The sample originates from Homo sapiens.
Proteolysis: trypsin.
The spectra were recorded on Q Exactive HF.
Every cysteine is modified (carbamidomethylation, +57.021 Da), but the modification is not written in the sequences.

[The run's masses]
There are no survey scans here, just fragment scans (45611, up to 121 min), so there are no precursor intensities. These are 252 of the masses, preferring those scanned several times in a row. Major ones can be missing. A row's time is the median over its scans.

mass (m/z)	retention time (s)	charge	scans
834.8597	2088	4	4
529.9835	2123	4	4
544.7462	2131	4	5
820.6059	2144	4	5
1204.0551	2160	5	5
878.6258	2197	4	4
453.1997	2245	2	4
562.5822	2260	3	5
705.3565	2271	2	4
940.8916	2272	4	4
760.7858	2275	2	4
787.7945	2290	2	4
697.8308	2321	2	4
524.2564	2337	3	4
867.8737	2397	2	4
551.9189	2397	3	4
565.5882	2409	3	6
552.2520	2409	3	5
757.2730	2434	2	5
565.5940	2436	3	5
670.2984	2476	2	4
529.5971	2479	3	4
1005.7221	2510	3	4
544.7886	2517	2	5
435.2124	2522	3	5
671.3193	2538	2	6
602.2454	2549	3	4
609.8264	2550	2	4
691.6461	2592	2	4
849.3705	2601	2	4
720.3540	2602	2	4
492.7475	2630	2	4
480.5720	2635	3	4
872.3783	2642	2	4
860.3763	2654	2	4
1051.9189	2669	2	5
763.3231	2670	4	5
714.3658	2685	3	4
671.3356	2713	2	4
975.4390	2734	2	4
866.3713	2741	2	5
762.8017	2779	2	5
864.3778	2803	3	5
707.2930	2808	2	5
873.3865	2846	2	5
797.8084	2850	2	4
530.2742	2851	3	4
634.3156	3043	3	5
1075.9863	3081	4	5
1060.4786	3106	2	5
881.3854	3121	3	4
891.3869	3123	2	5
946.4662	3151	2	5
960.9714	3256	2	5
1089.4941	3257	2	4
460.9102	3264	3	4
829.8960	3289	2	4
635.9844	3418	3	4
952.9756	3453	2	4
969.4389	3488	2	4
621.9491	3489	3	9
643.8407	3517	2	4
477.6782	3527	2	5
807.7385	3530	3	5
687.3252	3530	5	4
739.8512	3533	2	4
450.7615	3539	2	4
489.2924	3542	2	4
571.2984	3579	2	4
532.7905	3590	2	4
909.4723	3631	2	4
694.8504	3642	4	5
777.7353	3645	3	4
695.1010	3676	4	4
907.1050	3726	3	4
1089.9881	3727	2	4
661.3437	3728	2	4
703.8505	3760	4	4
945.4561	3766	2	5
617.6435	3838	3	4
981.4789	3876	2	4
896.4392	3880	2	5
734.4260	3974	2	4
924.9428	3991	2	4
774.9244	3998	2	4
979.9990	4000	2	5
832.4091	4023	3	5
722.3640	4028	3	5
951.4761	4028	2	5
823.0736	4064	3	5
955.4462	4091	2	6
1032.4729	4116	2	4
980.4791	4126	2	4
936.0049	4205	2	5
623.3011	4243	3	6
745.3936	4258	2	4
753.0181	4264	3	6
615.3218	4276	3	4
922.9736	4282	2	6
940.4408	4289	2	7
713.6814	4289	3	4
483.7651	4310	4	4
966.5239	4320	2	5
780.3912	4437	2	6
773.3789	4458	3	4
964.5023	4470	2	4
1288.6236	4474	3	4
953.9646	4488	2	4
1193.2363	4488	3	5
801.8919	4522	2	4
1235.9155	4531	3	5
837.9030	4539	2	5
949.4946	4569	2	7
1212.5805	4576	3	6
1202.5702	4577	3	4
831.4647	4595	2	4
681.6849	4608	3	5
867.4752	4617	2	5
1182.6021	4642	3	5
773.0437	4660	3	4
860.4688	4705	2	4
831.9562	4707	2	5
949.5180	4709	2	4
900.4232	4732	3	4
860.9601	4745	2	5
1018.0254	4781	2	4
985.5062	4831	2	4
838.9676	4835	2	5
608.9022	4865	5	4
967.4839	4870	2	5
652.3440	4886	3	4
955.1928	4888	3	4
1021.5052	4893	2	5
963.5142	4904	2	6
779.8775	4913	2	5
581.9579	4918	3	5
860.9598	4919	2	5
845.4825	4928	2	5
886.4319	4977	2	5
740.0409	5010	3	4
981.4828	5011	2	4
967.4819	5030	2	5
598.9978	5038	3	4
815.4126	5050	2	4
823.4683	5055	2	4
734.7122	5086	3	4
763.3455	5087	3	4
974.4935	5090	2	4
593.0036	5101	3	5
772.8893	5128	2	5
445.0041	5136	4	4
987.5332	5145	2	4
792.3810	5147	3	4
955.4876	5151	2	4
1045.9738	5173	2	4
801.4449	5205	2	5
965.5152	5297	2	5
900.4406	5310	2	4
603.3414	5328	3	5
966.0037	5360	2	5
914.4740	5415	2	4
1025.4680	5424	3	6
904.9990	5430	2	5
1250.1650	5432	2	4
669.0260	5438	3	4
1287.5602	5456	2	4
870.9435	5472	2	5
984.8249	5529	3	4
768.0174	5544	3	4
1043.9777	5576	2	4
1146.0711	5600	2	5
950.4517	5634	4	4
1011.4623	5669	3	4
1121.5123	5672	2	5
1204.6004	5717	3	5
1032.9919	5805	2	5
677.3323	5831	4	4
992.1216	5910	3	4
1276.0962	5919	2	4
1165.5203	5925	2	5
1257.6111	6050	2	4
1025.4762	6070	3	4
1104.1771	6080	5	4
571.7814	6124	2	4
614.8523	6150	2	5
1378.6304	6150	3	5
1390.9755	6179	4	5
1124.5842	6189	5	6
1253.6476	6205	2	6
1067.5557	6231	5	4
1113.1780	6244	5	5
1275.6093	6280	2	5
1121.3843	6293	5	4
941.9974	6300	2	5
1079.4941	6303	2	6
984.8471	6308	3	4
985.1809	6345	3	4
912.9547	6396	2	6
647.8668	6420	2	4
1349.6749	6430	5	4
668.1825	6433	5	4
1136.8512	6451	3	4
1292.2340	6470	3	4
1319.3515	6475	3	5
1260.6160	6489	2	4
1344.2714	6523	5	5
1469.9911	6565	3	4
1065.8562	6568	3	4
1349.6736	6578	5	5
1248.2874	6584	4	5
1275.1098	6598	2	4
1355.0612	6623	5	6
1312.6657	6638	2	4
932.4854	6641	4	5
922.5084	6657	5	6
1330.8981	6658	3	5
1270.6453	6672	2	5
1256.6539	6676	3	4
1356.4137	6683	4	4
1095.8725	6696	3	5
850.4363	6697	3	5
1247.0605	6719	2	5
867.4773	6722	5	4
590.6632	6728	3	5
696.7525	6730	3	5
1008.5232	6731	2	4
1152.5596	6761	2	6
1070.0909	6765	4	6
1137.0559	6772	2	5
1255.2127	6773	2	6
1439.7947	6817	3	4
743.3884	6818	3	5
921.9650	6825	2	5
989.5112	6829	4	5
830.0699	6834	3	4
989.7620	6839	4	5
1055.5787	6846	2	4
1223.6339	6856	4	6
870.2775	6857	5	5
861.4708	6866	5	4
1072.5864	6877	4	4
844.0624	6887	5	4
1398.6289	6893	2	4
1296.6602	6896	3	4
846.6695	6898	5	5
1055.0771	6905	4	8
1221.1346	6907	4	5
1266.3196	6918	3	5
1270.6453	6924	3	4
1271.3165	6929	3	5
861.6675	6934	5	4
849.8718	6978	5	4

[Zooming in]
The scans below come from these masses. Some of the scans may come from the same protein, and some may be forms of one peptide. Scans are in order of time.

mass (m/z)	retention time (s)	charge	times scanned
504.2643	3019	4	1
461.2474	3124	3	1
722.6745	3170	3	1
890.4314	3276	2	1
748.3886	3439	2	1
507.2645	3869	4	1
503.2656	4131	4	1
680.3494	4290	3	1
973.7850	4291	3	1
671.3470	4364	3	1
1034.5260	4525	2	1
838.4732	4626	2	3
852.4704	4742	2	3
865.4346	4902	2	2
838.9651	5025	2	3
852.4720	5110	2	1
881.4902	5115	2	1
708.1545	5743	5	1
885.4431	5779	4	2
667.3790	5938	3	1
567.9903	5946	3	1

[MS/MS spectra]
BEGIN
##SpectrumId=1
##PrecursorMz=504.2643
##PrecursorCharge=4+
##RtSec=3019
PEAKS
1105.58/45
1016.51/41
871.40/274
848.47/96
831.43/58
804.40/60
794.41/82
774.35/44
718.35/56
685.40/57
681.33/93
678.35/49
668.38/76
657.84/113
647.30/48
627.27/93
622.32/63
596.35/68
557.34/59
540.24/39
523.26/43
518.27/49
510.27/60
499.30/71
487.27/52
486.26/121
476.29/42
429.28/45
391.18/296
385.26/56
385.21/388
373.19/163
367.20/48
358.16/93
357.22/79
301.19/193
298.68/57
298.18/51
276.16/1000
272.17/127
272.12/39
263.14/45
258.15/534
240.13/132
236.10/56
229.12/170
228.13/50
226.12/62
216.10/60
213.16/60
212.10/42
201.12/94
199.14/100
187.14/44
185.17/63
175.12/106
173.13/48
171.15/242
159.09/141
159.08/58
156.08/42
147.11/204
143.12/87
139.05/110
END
Candidate: ASQGISSYLAWYQQKPGK isolated at M+2
Probability correct: 90%
Protein: Immunoglobulin kappa variable 1-8 (IGKV1-8, A0A0C4DH67) (or a close relative)
Peaks accounted for: y1 at 147.11 | b2 at 159.08 | imm. W at 159.09 | y3 at 301.19 | y4 at 429.28 | y5 at 557.34 | y6-NH3 at 668.38 | y6 at 685.40 | y7-NH3 at 831.43 | y7 at 848.47 | y9 at 1105.58

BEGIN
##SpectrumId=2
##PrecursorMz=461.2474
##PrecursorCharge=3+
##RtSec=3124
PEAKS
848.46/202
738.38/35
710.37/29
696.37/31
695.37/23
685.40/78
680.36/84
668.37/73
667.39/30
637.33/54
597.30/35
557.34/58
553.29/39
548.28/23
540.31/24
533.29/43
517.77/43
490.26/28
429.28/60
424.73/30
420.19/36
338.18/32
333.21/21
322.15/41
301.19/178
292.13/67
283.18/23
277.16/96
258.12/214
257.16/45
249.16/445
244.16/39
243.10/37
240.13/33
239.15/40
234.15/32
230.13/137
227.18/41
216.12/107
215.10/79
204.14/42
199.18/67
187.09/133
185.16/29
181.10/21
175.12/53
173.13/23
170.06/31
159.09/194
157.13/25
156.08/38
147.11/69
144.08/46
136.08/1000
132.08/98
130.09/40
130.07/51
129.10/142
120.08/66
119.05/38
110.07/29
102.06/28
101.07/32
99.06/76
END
Candidate: YLAWYQQKPGK
Probability correct: 99%
Protein: Immunoglobulin kappa variable 1-27 (IGKV1-27, A0A075B6S5) (or a close relative)
Peaks accounted for: imm. Q at 101.07 | y1-H2O at 129.10 | y1-NH3 at 130.09 | imm. Y at 136.08 | y1 at 147.11 | imm. W at 159.09 | y2 at 204.14 | int AW-CO at 230.13 | a2 at 249.16 | int QK at 257.16 | int AW at 258.12 | b2 at 277.16 | y3-H2O at 283.18 | int YQ at 292.13 | y3 at 301.19 | int YQQ at 420.19 | y7^2 at 424.73 | y4 at 429.28 | y8^2 at 517.77 | y5-NH3 at 540.31 | int YQQK at 548.28 | y9^2 at 553.29 | y5 at 557.34 | y6-NH3 at 668.37 | y6 at 685.40 | y7 at 848.46

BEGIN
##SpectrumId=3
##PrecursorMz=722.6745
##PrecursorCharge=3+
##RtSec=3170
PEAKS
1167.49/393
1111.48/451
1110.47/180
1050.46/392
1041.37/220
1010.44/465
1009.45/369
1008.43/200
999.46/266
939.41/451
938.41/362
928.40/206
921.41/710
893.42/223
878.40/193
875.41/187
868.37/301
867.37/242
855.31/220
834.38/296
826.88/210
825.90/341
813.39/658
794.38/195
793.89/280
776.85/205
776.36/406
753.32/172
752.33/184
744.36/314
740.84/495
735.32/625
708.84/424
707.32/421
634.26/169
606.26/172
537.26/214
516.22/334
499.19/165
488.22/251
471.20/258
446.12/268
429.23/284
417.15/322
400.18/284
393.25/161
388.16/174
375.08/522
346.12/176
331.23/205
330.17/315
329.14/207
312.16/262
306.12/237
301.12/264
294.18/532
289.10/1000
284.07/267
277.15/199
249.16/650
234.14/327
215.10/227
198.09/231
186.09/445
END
Candidate: AGCQVVAPSDM(ox)M(ox)DGRVEAIK
Probability correct: 40%
Protein: Delta-aminolevulinic acid dehydratase (ALAD, P13716), if the peptide is right
Peaks accounted for: b3 at 289.10 | y3 at 331.23 | b4 at 417.15 | b5-NH3 at 499.19 | b5 at 516.22 | y13-CH4SO^2 at 708.84 | y13^2 at 740.84 | y14-CH4SO^2 at 744.36 | y14^2 at 776.36 | y15-CH4SO^2 at 793.89 | y15^2 at 825.90 | b19^2 at 1010.44

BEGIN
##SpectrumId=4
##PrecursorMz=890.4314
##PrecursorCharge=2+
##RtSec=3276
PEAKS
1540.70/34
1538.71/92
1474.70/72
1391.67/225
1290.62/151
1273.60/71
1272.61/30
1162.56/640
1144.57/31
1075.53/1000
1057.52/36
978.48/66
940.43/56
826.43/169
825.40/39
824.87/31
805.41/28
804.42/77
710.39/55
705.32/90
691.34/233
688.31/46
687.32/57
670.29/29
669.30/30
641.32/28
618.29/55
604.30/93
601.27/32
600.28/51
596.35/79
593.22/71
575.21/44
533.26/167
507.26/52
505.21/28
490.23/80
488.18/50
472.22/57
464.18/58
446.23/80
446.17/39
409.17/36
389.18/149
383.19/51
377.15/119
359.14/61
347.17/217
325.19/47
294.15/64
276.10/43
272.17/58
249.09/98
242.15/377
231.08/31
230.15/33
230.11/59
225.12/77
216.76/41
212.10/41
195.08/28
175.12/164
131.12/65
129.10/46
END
Candidate: IQM(ox)TQSPSSLSASVGDR
Probability correct: 99%
Protein: Immunoglobulin kappa variable 1-27 (IGKV1-27, A0A075B6S5) (or a close relative)
Peaks accounted for: y1 at 175.12 | int TQ-H2O at 212.10 | b2-NH3 at 225.12 | int TQ at 230.11 | int M(ox)T-H2O at 231.08 | b2 at 242.15 | int M(ox)T at 249.09 | int QM(ox) at 276.10 | b3-CH4SO at 325.19 | y3 at 347.17 | int QM(ox)T-H2O at 359.14 | int QM(ox)T at 377.15 | b3 at 389.18 | y4 at 446.23 | int M(ox)TQS at 464.18 | b4-H2O at 472.22 | b4 at 490.23 | int QM(ox)TQ at 505.21 | y5 at 533.26 | b5-H2O at 600.28 | b5-NH3 at 601.27 | y6 at 604.30 | b5 at 618.29 | b6-CH4SO at 641.32 | b6-H2O at 687.32 | y7 at 691.34 | b6 at 705.32 | y8 at 804.42 | y16-H2O^2 at 824.87 | b8-CH4SO at 825.40 | y10 at 978.48 | y11-H2O at 1057.52 | y11 at 1075.53 | y12-H2O at 1144.57 | y12 at 1162.56 | y13-H2O at 1272.61 | y13-NH3 at 1273.60 | y13 at 1290.62 | y14 at 1391.67 | y15-CH4SO at 1474.70 | y15 at 1538.71

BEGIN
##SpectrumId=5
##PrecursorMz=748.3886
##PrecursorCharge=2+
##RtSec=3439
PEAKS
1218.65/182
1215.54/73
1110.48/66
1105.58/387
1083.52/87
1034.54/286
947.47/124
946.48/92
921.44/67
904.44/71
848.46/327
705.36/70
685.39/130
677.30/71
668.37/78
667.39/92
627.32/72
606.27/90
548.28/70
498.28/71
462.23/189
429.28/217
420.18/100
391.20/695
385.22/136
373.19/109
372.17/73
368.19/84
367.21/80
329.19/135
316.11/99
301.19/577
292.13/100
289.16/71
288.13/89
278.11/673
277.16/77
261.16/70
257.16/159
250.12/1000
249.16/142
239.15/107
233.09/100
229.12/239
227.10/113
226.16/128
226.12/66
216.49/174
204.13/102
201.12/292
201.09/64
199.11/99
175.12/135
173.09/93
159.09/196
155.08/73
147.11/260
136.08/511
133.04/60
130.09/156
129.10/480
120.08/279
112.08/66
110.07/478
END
Relative to scan 2, this peptide measures about 114.04 Da heavier. Recurring here: that scan's y1, y2, y3, y4, y6 and y7. Moved by the same mass: scan 2's b2 to 391.20 (b3 here).
Candidate: NYLAWYQQKPGK
Probability correct: 99%
Protein: Immunoglobulin kappa variable 1-27 (IGKV1-27, A0A075B6S5)
Peaks accounted for: y1-H2O at 129.10 | y1-NH3 at 130.09 | imm. Y at 136.08 | y1 at 147.11 | int PG at 155.08 | imm. W at 159.09 | y2 at 204.13 | int KP at 226.16 | int YL-CO at 249.16 | a2 at 250.12 | int QK at 257.16 | int YL at 277.16 | b2 at 278.11 | int YQ at 292.13 | y3 at 301.19 | b3-H2O at 373.19 | int QQK at 385.22 | b3 at 391.20 | int YQQ at 420.18 | y4 at 429.28 | b4 at 462.23 | int YQQK at 548.28 | int WYQQ at 606.27 | y6-NH3 at 668.37 | y6 at 685.39 | y7 at 848.46 | y8 at 1034.54 | y9 at 1105.58 | y10 at 1218.65

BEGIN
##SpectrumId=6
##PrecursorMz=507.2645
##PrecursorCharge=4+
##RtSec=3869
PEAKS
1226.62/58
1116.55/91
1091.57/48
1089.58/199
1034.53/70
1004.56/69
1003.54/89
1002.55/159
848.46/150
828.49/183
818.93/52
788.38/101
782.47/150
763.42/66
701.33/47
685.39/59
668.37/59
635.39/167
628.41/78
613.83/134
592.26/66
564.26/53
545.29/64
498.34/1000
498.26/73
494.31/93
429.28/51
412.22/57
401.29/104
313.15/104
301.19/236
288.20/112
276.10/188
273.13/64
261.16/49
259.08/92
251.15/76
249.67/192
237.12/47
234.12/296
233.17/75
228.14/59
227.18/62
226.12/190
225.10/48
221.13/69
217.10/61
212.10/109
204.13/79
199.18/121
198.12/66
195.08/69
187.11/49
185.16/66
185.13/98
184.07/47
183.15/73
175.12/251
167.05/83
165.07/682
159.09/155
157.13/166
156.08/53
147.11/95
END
Candidate: M(ox)QPQSVLHSGYFHPLLR
Probability correct: 99%
Protein: Delta-aminolevulinic acid dehydratase (ALAD, P13716)
Peaks accounted for: y1 at 175.12 | b2-CH4SO at 212.10 | y4^2 at 249.67 | b2-NH3 at 259.08 | b2 at 276.10 | y2 at 288.20 | int PQS at 313.15 | y3 at 401.29 | int PQSV at 412.22 | y4 at 498.34 | y9^2 at 545.29 | y10^2 at 613.83 | y5 at 635.39 | y13^2 at 763.42 | y6 at 782.47 | y14-NH3^2 at 818.93 | y8 at 1002.55 | y9 at 1089.58

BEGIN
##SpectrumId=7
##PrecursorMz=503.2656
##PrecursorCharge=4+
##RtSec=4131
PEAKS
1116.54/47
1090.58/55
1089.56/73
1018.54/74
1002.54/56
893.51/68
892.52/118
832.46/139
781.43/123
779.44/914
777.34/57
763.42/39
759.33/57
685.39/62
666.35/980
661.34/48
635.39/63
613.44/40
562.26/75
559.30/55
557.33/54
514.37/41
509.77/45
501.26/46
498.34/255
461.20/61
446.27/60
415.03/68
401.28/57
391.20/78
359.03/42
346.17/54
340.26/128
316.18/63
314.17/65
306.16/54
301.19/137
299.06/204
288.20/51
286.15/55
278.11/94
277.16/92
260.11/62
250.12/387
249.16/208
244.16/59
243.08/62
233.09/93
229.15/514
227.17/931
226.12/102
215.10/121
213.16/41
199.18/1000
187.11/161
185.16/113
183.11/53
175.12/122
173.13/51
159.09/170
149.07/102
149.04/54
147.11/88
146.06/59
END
Relative to scan 6, the neutral mass is about 16.00 Da lighter. The peaks in common include that scan's y1, y2, y3, y4, y5, y8, y9 and y13^2. Moved by the same mass: scan 6's b2 to 260.11.
Candidate: MQPQSVLHSGYFHPLLR
Probability correct: 90%
Protein: Delta-aminolevulinic acid dehydratase (ALAD, P13716)
Peaks accounted for: y1 at 175.12 | b2-NH3 at 243.08 | b2 at 260.11 | y2 at 288.20 | y3 at 401.28 | y4 at 498.34 | y5 at 635.39 | y13^2 at 763.42 | y8 at 1002.54 | y9 at 1089.56

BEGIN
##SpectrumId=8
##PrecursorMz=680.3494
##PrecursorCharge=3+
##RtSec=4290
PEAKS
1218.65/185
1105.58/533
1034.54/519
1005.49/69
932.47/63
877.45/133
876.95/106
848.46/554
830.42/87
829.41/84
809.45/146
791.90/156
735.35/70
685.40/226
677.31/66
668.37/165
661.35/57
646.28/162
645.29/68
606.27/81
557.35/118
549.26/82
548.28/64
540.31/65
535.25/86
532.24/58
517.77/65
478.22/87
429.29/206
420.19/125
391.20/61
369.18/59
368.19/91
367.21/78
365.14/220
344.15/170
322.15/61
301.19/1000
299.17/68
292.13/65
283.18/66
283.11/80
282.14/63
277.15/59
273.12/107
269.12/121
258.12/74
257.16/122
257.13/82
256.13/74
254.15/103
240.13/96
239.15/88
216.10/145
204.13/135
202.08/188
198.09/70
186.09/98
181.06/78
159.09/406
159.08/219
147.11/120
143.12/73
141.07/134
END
Against scan 5, this peptide measures about 543.26 Da heavier. The peaks in common include scan 5's y2, y3, y4, y6, y7, y8, y9 and y10. Moved by the same mass: scan 5's b4 to 1005.49 (b10 here).
Candidate: ASQGISNYLAWYQQKPGK
Probability correct: 99%
Protein: Immunoglobulin kappa variable 1-27 (IGKV1-27, A0A075B6S5)
Peaks accounted for: b2-H2O at 141.07 | y1 at 147.11 | b2 at 159.08 | imm. W at 159.09 | int QG at 186.09 | int SQ-H2O at 198.09 | int SN at 202.08 | y2 at 204.13 | int SQ at 216.10 | int QK at 257.16 | int AW at 258.12 | b3-H2O at 269.12 | int SQG at 273.12 | int YL at 277.15 | y3-H2O at 283.18 | int YQ at 292.13 | int QGI at 299.17 | y3 at 301.19 | b4 at 344.15 | int SNY at 365.14 | int NYL at 391.20 | int YQQ at 420.19 | y4 at 429.29 | y8^2 at 517.77 | y5-NH3 at 540.31 | int YQQK at 548.28 | y5 at 557.35 | y6-NH3 at 668.37 | y6 at 685.40 | y13^2 at 791.90 | y7 at 848.46 | y15^2 at 876.95 | y15^2 isotope at 877.45 | y16-NH3^2 at 932.47 | b10 at 1005.49 | y8 at 1034.54 | y9 at 1105.58 | y10 at 1218.65

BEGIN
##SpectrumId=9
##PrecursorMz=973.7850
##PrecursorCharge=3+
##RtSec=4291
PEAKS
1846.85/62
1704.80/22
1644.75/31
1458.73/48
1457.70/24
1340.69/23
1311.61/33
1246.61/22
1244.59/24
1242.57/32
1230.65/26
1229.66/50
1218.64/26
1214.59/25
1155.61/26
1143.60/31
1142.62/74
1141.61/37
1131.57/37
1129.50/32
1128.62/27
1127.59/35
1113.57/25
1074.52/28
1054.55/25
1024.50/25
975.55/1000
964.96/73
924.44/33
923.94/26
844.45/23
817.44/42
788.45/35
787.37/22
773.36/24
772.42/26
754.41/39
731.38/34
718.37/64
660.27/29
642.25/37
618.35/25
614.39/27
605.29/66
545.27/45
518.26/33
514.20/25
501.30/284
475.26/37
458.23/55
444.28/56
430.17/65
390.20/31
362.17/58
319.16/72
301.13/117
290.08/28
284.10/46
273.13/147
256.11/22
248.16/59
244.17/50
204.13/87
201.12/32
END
Candidate: NWETEITAQPDGGKTENCAVLSGAAN(deam)GK
Probability correct: 90%
Protein: Tetranectin (CLEC3B, P05452)
Peaks accounted for: y2 at 204.13 | a2 at 273.13 | b2-NH3 at 284.10 | b2 at 301.13 | y3 at 319.16 | y4 at 390.20 | b3 at 430.17 | b4-NH3 at 514.20 | y6 at 518.26 | y7 at 605.29 | b5-H2O at 642.25 | b5 at 660.27 | y8 at 718.37 | b6 at 773.36 | y9 at 817.44 | y19^2 at 923.94 | y19^2 isotope at 924.44 | y19 at 1846.85

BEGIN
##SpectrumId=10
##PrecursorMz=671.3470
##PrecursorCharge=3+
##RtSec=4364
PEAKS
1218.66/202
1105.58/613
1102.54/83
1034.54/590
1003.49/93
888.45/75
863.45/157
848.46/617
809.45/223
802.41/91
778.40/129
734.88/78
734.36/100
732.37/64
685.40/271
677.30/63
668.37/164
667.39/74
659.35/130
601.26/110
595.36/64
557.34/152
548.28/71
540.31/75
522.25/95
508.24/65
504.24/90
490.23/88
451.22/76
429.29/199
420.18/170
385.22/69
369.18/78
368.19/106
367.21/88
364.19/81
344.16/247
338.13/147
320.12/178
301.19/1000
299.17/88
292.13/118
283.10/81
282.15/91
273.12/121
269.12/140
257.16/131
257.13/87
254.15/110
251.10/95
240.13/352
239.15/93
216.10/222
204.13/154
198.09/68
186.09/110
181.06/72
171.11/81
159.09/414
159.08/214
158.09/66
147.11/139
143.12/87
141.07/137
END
Compared with scan 2, this peptide measures about 630.30 Da heavier. Recurring here: that scan's y1, y2, y3, y5, y6 and y7.
Candidate: ASQGISSYLAWYQQKPGK
Probability correct: 99%
Protein: Immunoglobulin kappa variable 1-8 (IGKV1-8, A0A0C4DH67) (or a close relative)
Peaks accounted for: b2-H2O at 141.07 | int GI-CO at 143.12 | y1 at 147.11 | int QG-CO at 158.09 | b2 at 159.08 | imm. W at 159.09 | int GI at 171.11 | int QG at 186.09 | int SQ-H2O at 198.09 | y2 at 204.13 | int SQ at 216.10 | int SY at 251.10 | int QQ at 257.13 | int QK at 257.16 | b3-H2O at 269.12 | int SQG at 273.12 | int YQ at 292.13 | int QGI at 299.17 | y3 at 301.19 | int SSY-H2O at 320.12 | int SSY at 338.13 | b4 at 344.16 | int SYL at 364.19 | int QQK at 385.22 | int YQQ at 420.18 | int ISSY at 451.22 | y5-NH3 at 540.31 | int YQQK at 548.28 | y5 at 557.34 | y6-NH3 at 668.37 | y6 at 685.40 | y12^2 at 734.88 | y13^2 at 778.40 | y7 at 848.46 | y15^2 at 863.45 | y8 at 1034.54 | y9 at 1105.58 | y10 at 1218.66

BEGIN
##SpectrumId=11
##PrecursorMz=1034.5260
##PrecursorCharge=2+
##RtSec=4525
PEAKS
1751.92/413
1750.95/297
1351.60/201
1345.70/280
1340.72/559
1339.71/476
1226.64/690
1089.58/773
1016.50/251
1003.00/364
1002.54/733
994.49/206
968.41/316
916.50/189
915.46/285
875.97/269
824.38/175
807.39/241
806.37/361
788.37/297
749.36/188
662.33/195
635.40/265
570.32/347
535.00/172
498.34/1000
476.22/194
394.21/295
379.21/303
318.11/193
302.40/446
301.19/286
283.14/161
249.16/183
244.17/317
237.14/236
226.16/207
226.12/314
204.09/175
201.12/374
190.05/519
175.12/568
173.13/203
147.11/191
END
Against scan 6, this peptide measures about 42.01 Da heavier. The peaks in common include scan 6's y1, y4, y5, y8 and y9. Moved by the same mass: scan 6's b2 to 318.11.
Candidate: (ac)-M(ox)QPQSVLHSGYFHPLLR
Probability correct: 99%
Protein: Delta-aminolevulinic acid dehydratase (ALAD, P13716)
Peaks accounted for: y1 at 175.12 | b1 at 190.05 | b2 at 318.11 | y4 at 498.34 | y5 at 635.40 | y15^2 at 875.97 | b8-CH4SO at 915.46 | y8 at 1002.54 | y9 at 1089.58 | y10 at 1226.64 | y11 at 1339.71 | y11 isotope at 1340.72 | y15 at 1750.95

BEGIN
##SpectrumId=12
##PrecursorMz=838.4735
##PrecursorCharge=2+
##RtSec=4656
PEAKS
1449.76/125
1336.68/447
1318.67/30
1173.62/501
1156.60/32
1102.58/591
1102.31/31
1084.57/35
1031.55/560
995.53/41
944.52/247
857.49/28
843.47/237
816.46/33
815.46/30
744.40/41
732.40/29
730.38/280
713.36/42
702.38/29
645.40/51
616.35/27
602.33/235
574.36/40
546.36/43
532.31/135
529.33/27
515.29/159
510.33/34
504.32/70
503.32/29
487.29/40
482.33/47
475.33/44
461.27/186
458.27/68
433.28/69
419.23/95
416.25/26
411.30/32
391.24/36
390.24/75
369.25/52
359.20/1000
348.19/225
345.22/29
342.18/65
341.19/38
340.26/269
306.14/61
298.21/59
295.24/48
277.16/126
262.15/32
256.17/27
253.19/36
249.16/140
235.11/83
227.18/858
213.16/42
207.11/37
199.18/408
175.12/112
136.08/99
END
Candidate: LLIYAASTLQSGVPSR
Probability correct: 99%
Protein: Immunoglobulin kappa variable 1-27 (IGKV1-27, A0A075B6S5) (or a close relative)
Peaks accounted for: imm. Y at 136.08 | y1 at 175.12 | a2 at 199.18 | int YA-CO at 207.11 | b2 at 227.18 | int YA at 235.11 | int IY-CO at 249.16 | y2 at 262.15 | int IY at 277.16 | int YAA at 306.14 | b3 at 340.26 | y3-H2O at 341.19 | y3-NH3 at 342.18 | int IYA at 348.19 | y3 at 359.20 | int LIY at 390.24 | int IYAA at 419.23 | y4 at 458.27 | int LIYA at 461.27 | a4 at 475.33 | b4 at 503.32 | y5 at 515.29 | a5 at 546.36 | b5 at 574.36 | y6 at 602.33 | b6 at 645.40 | y7-NH3 at 713.36 | y7 at 730.38 | b8-H2O at 815.46 | y8 at 843.47 | y9 at 944.52 | y10 at 1031.55 | y11-H2O at 1084.57 | y11 at 1102.58 | y12-NH3 at 1156.60 | y12 at 1173.62 | y13-H2O at 1318.67 | y13 at 1336.68 | y14 at 1449.76

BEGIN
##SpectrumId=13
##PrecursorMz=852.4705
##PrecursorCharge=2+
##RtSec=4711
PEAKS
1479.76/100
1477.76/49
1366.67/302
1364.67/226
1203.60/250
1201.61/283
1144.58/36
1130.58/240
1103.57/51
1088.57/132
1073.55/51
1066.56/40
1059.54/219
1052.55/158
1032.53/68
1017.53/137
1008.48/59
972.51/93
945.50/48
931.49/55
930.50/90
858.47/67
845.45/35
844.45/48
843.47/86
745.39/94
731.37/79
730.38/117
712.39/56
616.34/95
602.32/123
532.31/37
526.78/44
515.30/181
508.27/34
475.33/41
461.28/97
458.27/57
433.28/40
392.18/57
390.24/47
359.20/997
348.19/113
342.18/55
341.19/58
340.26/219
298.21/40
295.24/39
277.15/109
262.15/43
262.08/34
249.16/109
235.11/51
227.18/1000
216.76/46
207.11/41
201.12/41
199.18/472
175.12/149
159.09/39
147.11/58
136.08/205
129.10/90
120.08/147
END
Against scan 12, the neutral mass is about 27.99 Da heavier. Recurring here: that scan's y1, y2, y3, y4, y5, y6, y7 and y8. Moved by the same mass: scan 12's y9 to 972.51, y10 to 1059.54, y11 to 1130.58, y12 to 1201.61, y13 to 1364.67.
Candidate: LLIYAAST(fo)LQSGVPSR
Probability correct: 85%
Protein: Immunoglobulin kappa variable 1-27 (IGKV1-27, A0A075B6S5) (or a close relative)
Peaks accounted for: imm. Y at 136.08 | y1 at 175.12 | a2 at 199.18 | int YA-CO at 207.11 | b2 at 227.18 | int YA at 235.11 | int IY-CO at 249.16 | y2 at 262.15 | int IY at 277.15 | b3 at 340.26 | y3-H2O at 341.19 | y3-NH3 at 342.18 | int IYA at 348.19 | y3 at 359.20 | int LIY at 390.24 | y4 at 458.27 | int LIYA at 461.28 | y5 at 515.30 | y6 at 602.32 | y7 at 730.38 | y8 at 843.47 | y9 at 972.51 | y10 at 1059.54 | y11 at 1130.58 | y12 at 1201.61 | y13 at 1364.67 | y14 at 1477.76

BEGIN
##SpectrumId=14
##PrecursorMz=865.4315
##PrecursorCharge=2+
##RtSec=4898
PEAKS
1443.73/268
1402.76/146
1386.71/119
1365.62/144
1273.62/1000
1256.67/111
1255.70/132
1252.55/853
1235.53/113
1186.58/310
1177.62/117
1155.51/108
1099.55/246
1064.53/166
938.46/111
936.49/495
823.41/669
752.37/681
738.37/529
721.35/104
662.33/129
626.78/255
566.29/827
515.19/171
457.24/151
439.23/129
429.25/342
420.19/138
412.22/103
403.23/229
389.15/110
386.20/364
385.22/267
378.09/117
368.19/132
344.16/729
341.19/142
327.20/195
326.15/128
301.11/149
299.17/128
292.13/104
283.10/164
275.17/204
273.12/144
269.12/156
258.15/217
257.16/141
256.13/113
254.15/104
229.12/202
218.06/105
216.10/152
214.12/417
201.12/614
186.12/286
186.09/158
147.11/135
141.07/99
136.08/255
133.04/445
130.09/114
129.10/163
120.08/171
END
Compared with scan 10, the neutral mass is about 282.17 Da lighter. The peaks in common include scan 10's b4 and y1. Shifted by that mass: that scan's y5 to 275.17 (y2 here), y6 to 403.23 (y3 here), y7 to 566.29 (y4 here), y8 to 752.37 (y5 here), y9 to 823.41 (y6 here).
Candidate: ASQGISSYLAWYQQK
Probability correct: 99%
Protein: Immunoglobulin kappa variable 1-8 (IGKV1-8, A0A0C4DH67) (or a close relative)
Peaks accounted for: y1-H2O at 129.10 | y1-NH3 at 130.09 | imm. Y at 136.08 | b2-H2O at 141.07 | y1 at 147.11 | int QG at 186.09 | int IS at 201.12 | int SQ at 216.10 | y2-H2O at 257.16 | y2-NH3 at 258.15 | b3-H2O at 269.12 | int SQG at 273.12 | y2 at 275.17 | int YQ at 292.13 | int QGI at 299.17 | b4-H2O at 326.15 | b4 at 344.16 | y3-H2O at 385.22 | y3-NH3 at 386.20 | y3 at 403.23 | int YQQ at 420.19 | a5 at 429.25 | b5-H2O at 439.23 | b5 at 457.24 | y4 at 566.29 | y5 at 752.37 | y6 at 823.41 | y7 at 936.49 | y8 at 1099.55 | y9 at 1186.58 | y10 at 1273.62 | y11 at 1386.71 | y12 at 1443.73

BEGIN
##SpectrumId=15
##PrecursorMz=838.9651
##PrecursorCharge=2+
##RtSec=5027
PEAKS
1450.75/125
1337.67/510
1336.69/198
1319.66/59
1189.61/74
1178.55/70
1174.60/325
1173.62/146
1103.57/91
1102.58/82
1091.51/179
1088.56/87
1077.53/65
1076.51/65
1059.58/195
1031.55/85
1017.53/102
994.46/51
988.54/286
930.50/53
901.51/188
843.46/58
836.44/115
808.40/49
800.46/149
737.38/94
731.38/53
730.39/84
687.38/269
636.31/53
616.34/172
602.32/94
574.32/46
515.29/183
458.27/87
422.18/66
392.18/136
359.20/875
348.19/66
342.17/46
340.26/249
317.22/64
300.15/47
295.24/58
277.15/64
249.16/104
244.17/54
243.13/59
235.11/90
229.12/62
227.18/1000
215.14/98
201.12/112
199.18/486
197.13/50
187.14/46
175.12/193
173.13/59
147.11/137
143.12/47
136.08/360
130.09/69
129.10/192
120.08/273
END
Candidate: unidentified

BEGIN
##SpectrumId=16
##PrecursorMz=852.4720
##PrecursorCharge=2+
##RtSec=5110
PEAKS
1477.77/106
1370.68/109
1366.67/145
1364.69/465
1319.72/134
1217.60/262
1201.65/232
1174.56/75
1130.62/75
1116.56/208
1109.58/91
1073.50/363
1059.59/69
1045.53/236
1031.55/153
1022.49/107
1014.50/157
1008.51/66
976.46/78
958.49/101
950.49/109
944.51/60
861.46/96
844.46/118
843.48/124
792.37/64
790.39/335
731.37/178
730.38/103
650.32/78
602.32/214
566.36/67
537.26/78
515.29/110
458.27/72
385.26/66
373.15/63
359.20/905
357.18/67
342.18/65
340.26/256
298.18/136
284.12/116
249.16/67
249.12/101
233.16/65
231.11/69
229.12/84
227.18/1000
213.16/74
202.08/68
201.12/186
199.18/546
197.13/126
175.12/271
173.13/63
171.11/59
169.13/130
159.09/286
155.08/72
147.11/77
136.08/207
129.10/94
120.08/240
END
Candidate: none found

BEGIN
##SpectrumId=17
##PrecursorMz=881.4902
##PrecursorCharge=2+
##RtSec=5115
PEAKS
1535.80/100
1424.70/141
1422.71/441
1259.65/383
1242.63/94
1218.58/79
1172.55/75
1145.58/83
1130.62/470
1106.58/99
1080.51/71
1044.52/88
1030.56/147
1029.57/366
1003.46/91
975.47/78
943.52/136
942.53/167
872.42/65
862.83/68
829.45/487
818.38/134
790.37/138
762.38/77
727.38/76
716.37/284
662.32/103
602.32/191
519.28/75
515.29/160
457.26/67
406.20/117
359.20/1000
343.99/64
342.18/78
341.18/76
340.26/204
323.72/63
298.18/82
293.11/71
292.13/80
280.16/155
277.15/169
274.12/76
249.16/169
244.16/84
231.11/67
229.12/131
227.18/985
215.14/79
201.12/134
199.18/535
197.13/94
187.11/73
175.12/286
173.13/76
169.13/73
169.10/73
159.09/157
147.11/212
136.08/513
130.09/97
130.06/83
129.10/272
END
Candidate: LLIYK(fo)ASTLESGVPSR
Probability correct: 20%
Alternative assignments: LLIYKAS(fo)TLESGVPSR, probability 10%; LLIYKAST(fo)LESGVPSR, probability 5%
The site of the modification is ambiguous.
Peaks accounted for (top candidate): imm. Y at 136.08 | int VP-CO at 169.13 | y1 at 175.12 | int VP at 197.13 | a2 at 199.18 | int TL at 215.14 | b2 at 227.18 | int IY-CO at 249.16 | int IY at 277.15 | b3 at 340.26 | y3-NH3 at 342.18 | y3 at 359.20 | y5 at 515.29 | y6 at 602.32 | y12-NH3 at 1242.63 | y12 at 1259.65 | y13 at 1422.71 | y14 at 1535.80

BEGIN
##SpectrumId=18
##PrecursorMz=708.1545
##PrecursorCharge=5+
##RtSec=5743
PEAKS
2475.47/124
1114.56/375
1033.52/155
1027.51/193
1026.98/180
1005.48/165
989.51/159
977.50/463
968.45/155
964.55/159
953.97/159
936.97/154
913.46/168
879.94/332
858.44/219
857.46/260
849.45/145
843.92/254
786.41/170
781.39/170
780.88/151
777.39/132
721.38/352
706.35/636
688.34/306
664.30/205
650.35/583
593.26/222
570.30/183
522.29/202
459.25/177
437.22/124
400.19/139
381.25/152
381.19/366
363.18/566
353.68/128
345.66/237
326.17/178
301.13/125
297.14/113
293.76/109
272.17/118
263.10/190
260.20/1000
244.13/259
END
Candidate: DKHPDLPLAVYHVSGEFAM(ox)LWHGAQAGAFDLK
Probability correct: 90%
Protein: Delta-aminolevulinic acid dehydratase (ALAD, P13716)
Peaks accounted for: b2 at 244.13 | y2 at 260.20 | int FD at 263.10 | b5^2 at 297.14 | int YH at 301.13 | int PDL at 326.17 | b6^2 at 353.68 | b3-H2O at 363.18 | b3 at 381.19 | int PLAV at 381.25 | y4 at 522.29 | b5 at 593.26 | y6 at 650.35 | b6-H2O at 688.34 | b6 at 706.35 | y7 at 721.38 | y14^2 at 780.88 | y8 at 849.45 | b16^2 at 879.94 | y10 at 977.50 | y11 at 1114.56

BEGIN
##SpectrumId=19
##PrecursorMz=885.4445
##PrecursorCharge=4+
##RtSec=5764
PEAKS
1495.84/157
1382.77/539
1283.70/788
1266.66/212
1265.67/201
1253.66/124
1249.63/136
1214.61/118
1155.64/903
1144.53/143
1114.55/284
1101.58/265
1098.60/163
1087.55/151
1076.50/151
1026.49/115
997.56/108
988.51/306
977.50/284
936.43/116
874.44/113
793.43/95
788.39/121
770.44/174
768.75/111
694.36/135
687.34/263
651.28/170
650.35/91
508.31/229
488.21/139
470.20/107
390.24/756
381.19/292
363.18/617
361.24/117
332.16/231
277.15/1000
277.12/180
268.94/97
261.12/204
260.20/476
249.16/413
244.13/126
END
Candidate: DKHPDLPLAVYHVSGEFAM(ox)LWHGAQAGAFDLK isolated at M+2
Probability correct: 80%
Alternative assignments: DKHPDLPLAVYHVSGEFAMLW(ox)HGAQAGAFDLK isolated at M+2, probability 5%
The site of the modification is ambiguous.
Protein: Delta-aminolevulinic acid dehydratase (ALAD, P13716)
Peaks accounted for (top candidate): b2 at 244.13 | y2 at 260.20 | int AM(ox)L at 332.16 | b3-H2O at 363.18 | b3 at 381.19 | y6 at 650.35 | y10 at 977.50 | y19^2 at 1026.49 | y11 at 1114.55 | y21^2 at 1144.53 | b11 at 1249.63

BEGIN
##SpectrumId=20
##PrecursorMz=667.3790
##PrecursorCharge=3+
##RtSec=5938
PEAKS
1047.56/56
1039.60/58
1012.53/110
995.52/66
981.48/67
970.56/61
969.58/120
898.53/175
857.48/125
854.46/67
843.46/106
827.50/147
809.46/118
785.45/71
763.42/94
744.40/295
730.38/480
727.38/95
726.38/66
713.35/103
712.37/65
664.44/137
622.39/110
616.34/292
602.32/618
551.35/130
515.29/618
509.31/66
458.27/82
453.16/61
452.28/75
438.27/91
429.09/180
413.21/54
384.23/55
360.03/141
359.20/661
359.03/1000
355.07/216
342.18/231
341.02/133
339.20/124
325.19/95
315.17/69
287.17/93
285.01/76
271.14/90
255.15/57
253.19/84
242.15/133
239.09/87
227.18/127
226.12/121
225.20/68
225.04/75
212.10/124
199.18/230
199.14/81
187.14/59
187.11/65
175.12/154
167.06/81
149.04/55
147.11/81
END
Relative to scan 13, this peptide measures about 296.19 Da heavier. The peaks in common include that scan's y1, y3, y4, y5, y6, y7 and y8.
Candidate: (fo)-APKLLIYAASTLQSGVPSR
Probability correct: 60%
Alternative assignments: APK(fo)LLIYAASTLQSGVPSR, probability 25%
The site of the modification is ambiguous.
Protein: Immunoglobulin kappa variable 1-8 (IGKV1-8, A0A0C4DH67) (or a close relative)
Peaks accounted for (top candidate): y1 at 175.12 | int LL-CO at 199.18 | int LL at 227.18 | int LQ at 242.15 | b3 at 325.19 | y3-NH3 at 342.18 | y3 at 359.20 | b4 at 438.27 | y4 at 458.27 | y5 at 515.29 | b5 at 551.35 | y6 at 602.32 | b6 at 664.44 | y7-H2O at 712.37 | y7-NH3 at 713.35 | y7 at 730.38 | b15-NH3^2 at 763.42 | b7 at 827.50 | y8 at 843.46 | b8 at 898.53 | b9 at 969.58

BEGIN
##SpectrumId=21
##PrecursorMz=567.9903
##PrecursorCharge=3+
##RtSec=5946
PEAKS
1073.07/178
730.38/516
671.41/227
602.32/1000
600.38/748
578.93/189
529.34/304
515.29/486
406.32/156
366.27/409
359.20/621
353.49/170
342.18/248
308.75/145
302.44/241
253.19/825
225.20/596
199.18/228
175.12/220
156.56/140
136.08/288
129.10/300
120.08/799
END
Compared with scan 12, the neutral mass is about 26.02 Da heavier. Recurring here: scan 12's y1, y3, y5, y6 and y7. Moved by the same mass: that scan's b2 to 253.19, b3 to 366.27, b4 to 529.34, b5 to 600.38, b6 to 671.41.
Candidate: (+26)-LLIYAASTLQSGVPSR
Probability correct: 90%
Protein: Immunoglobulin kappa variable 1-27 (IGKV1-27, A0A075B6S5) (or a close relative)
Peaks accounted for: imm. Y at 136.08 | y1 at 175.12 | a2 at 225.20 | b2 at 253.19 | y3-NH3 at 342.18 | y3 at 359.20 | b3 at 366.27 | y5 at 515.29 | b4 at 529.34 | b5 at 600.38 | y6 at 602.32 | b6 at 671.41 | y7 at 730.38

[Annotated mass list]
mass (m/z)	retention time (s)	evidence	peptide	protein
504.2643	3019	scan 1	ASQGISSYLAWYQQKPGK isolated at M+2	IGKV1-8 (or a close relative)
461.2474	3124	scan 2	YLAWYQQKPGK	IGKV1-27 (or a close relative)
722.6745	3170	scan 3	AGCQVVAPSDM(ox)M(ox)DGRVEAIK (only a guess)	ALAD, if the peptide is right
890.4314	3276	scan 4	IQM(ox)TQSPSSLSASVGDR	IGKV1-27 (or a close relative)
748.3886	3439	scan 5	NYLAWYQQKPGK	IGKV1-27
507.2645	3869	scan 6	M(ox)QPQSVLHSGYFHPLLR	ALAD
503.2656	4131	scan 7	MQPQSVLHSGYFHPLLR	ALAD
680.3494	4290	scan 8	ASQGISNYLAWYQQKPGK	IGKV1-27
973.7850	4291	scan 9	NWETEITAQPDGGKTENCAVLSGAAN(deam)GK	CLEC3B
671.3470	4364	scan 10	ASQGISSYLAWYQQKPGK	IGKV1-8 (or a close relative)
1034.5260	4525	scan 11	(ac)-M(ox)QPQSVLHSGYFHPLLR	ALAD
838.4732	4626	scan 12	LLIYAASTLQSGVPSR	IGKV1-27 (or a close relative)
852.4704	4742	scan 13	LLIYAAST(fo)LQSGVPSR	IGKV1-27 (or a close relative)
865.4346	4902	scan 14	ASQGISSYLAWYQQK	IGKV1-8 (or a close relative)
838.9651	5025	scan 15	unassigned	-
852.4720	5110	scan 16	unassigned	-
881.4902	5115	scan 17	LLIYK(fo)ASTLESGVPSR (only a guess)	-
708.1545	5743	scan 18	DKHPDLPLAVYHVSGEFAM(ox)LWHGAQAGAFDLK	ALAD
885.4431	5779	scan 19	DKHPDLPLAVYHVSGEFAM(ox)LWHGAQAGAFDLK isolated at M+2 (site uncertain)	ALAD
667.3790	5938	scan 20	(fo)-APKLLIYAASTLQSGVPSR (site uncertain)	IGKV1-8 (or a close relative)
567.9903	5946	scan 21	(+26)-LLIYAASTLQSGVPSR	IGKV1-27 (or a close relative)

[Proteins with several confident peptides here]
- Scans 1, 10, 14 and 20: 3 peptides of Immunoglobulin kappa variable 1-8 (IGKV1-8, A0A0C4DH67). These scans cover residues 45-81 of its 115 residues. Each could also come from a close relative.
- Scans 2, 4, 5, 8, 12, 13 and 21: 5 peptides of Immunoglobulin kappa variable 1-27 (IGKV1-27, A0A075B6S5). These scans cover residues 24-40, 47-64 and 68-83 of its 117 residues. 3 of the peptides could also come from a close relative.
- Scans 6, 7, 11, 18 and 19: 2 peptides of Delta-aminolevulinic acid dehydratase (ALAD, P13716). These scans cover residues 1-17 and 266-297 of its 330 residues. Scan 3 may belong here too.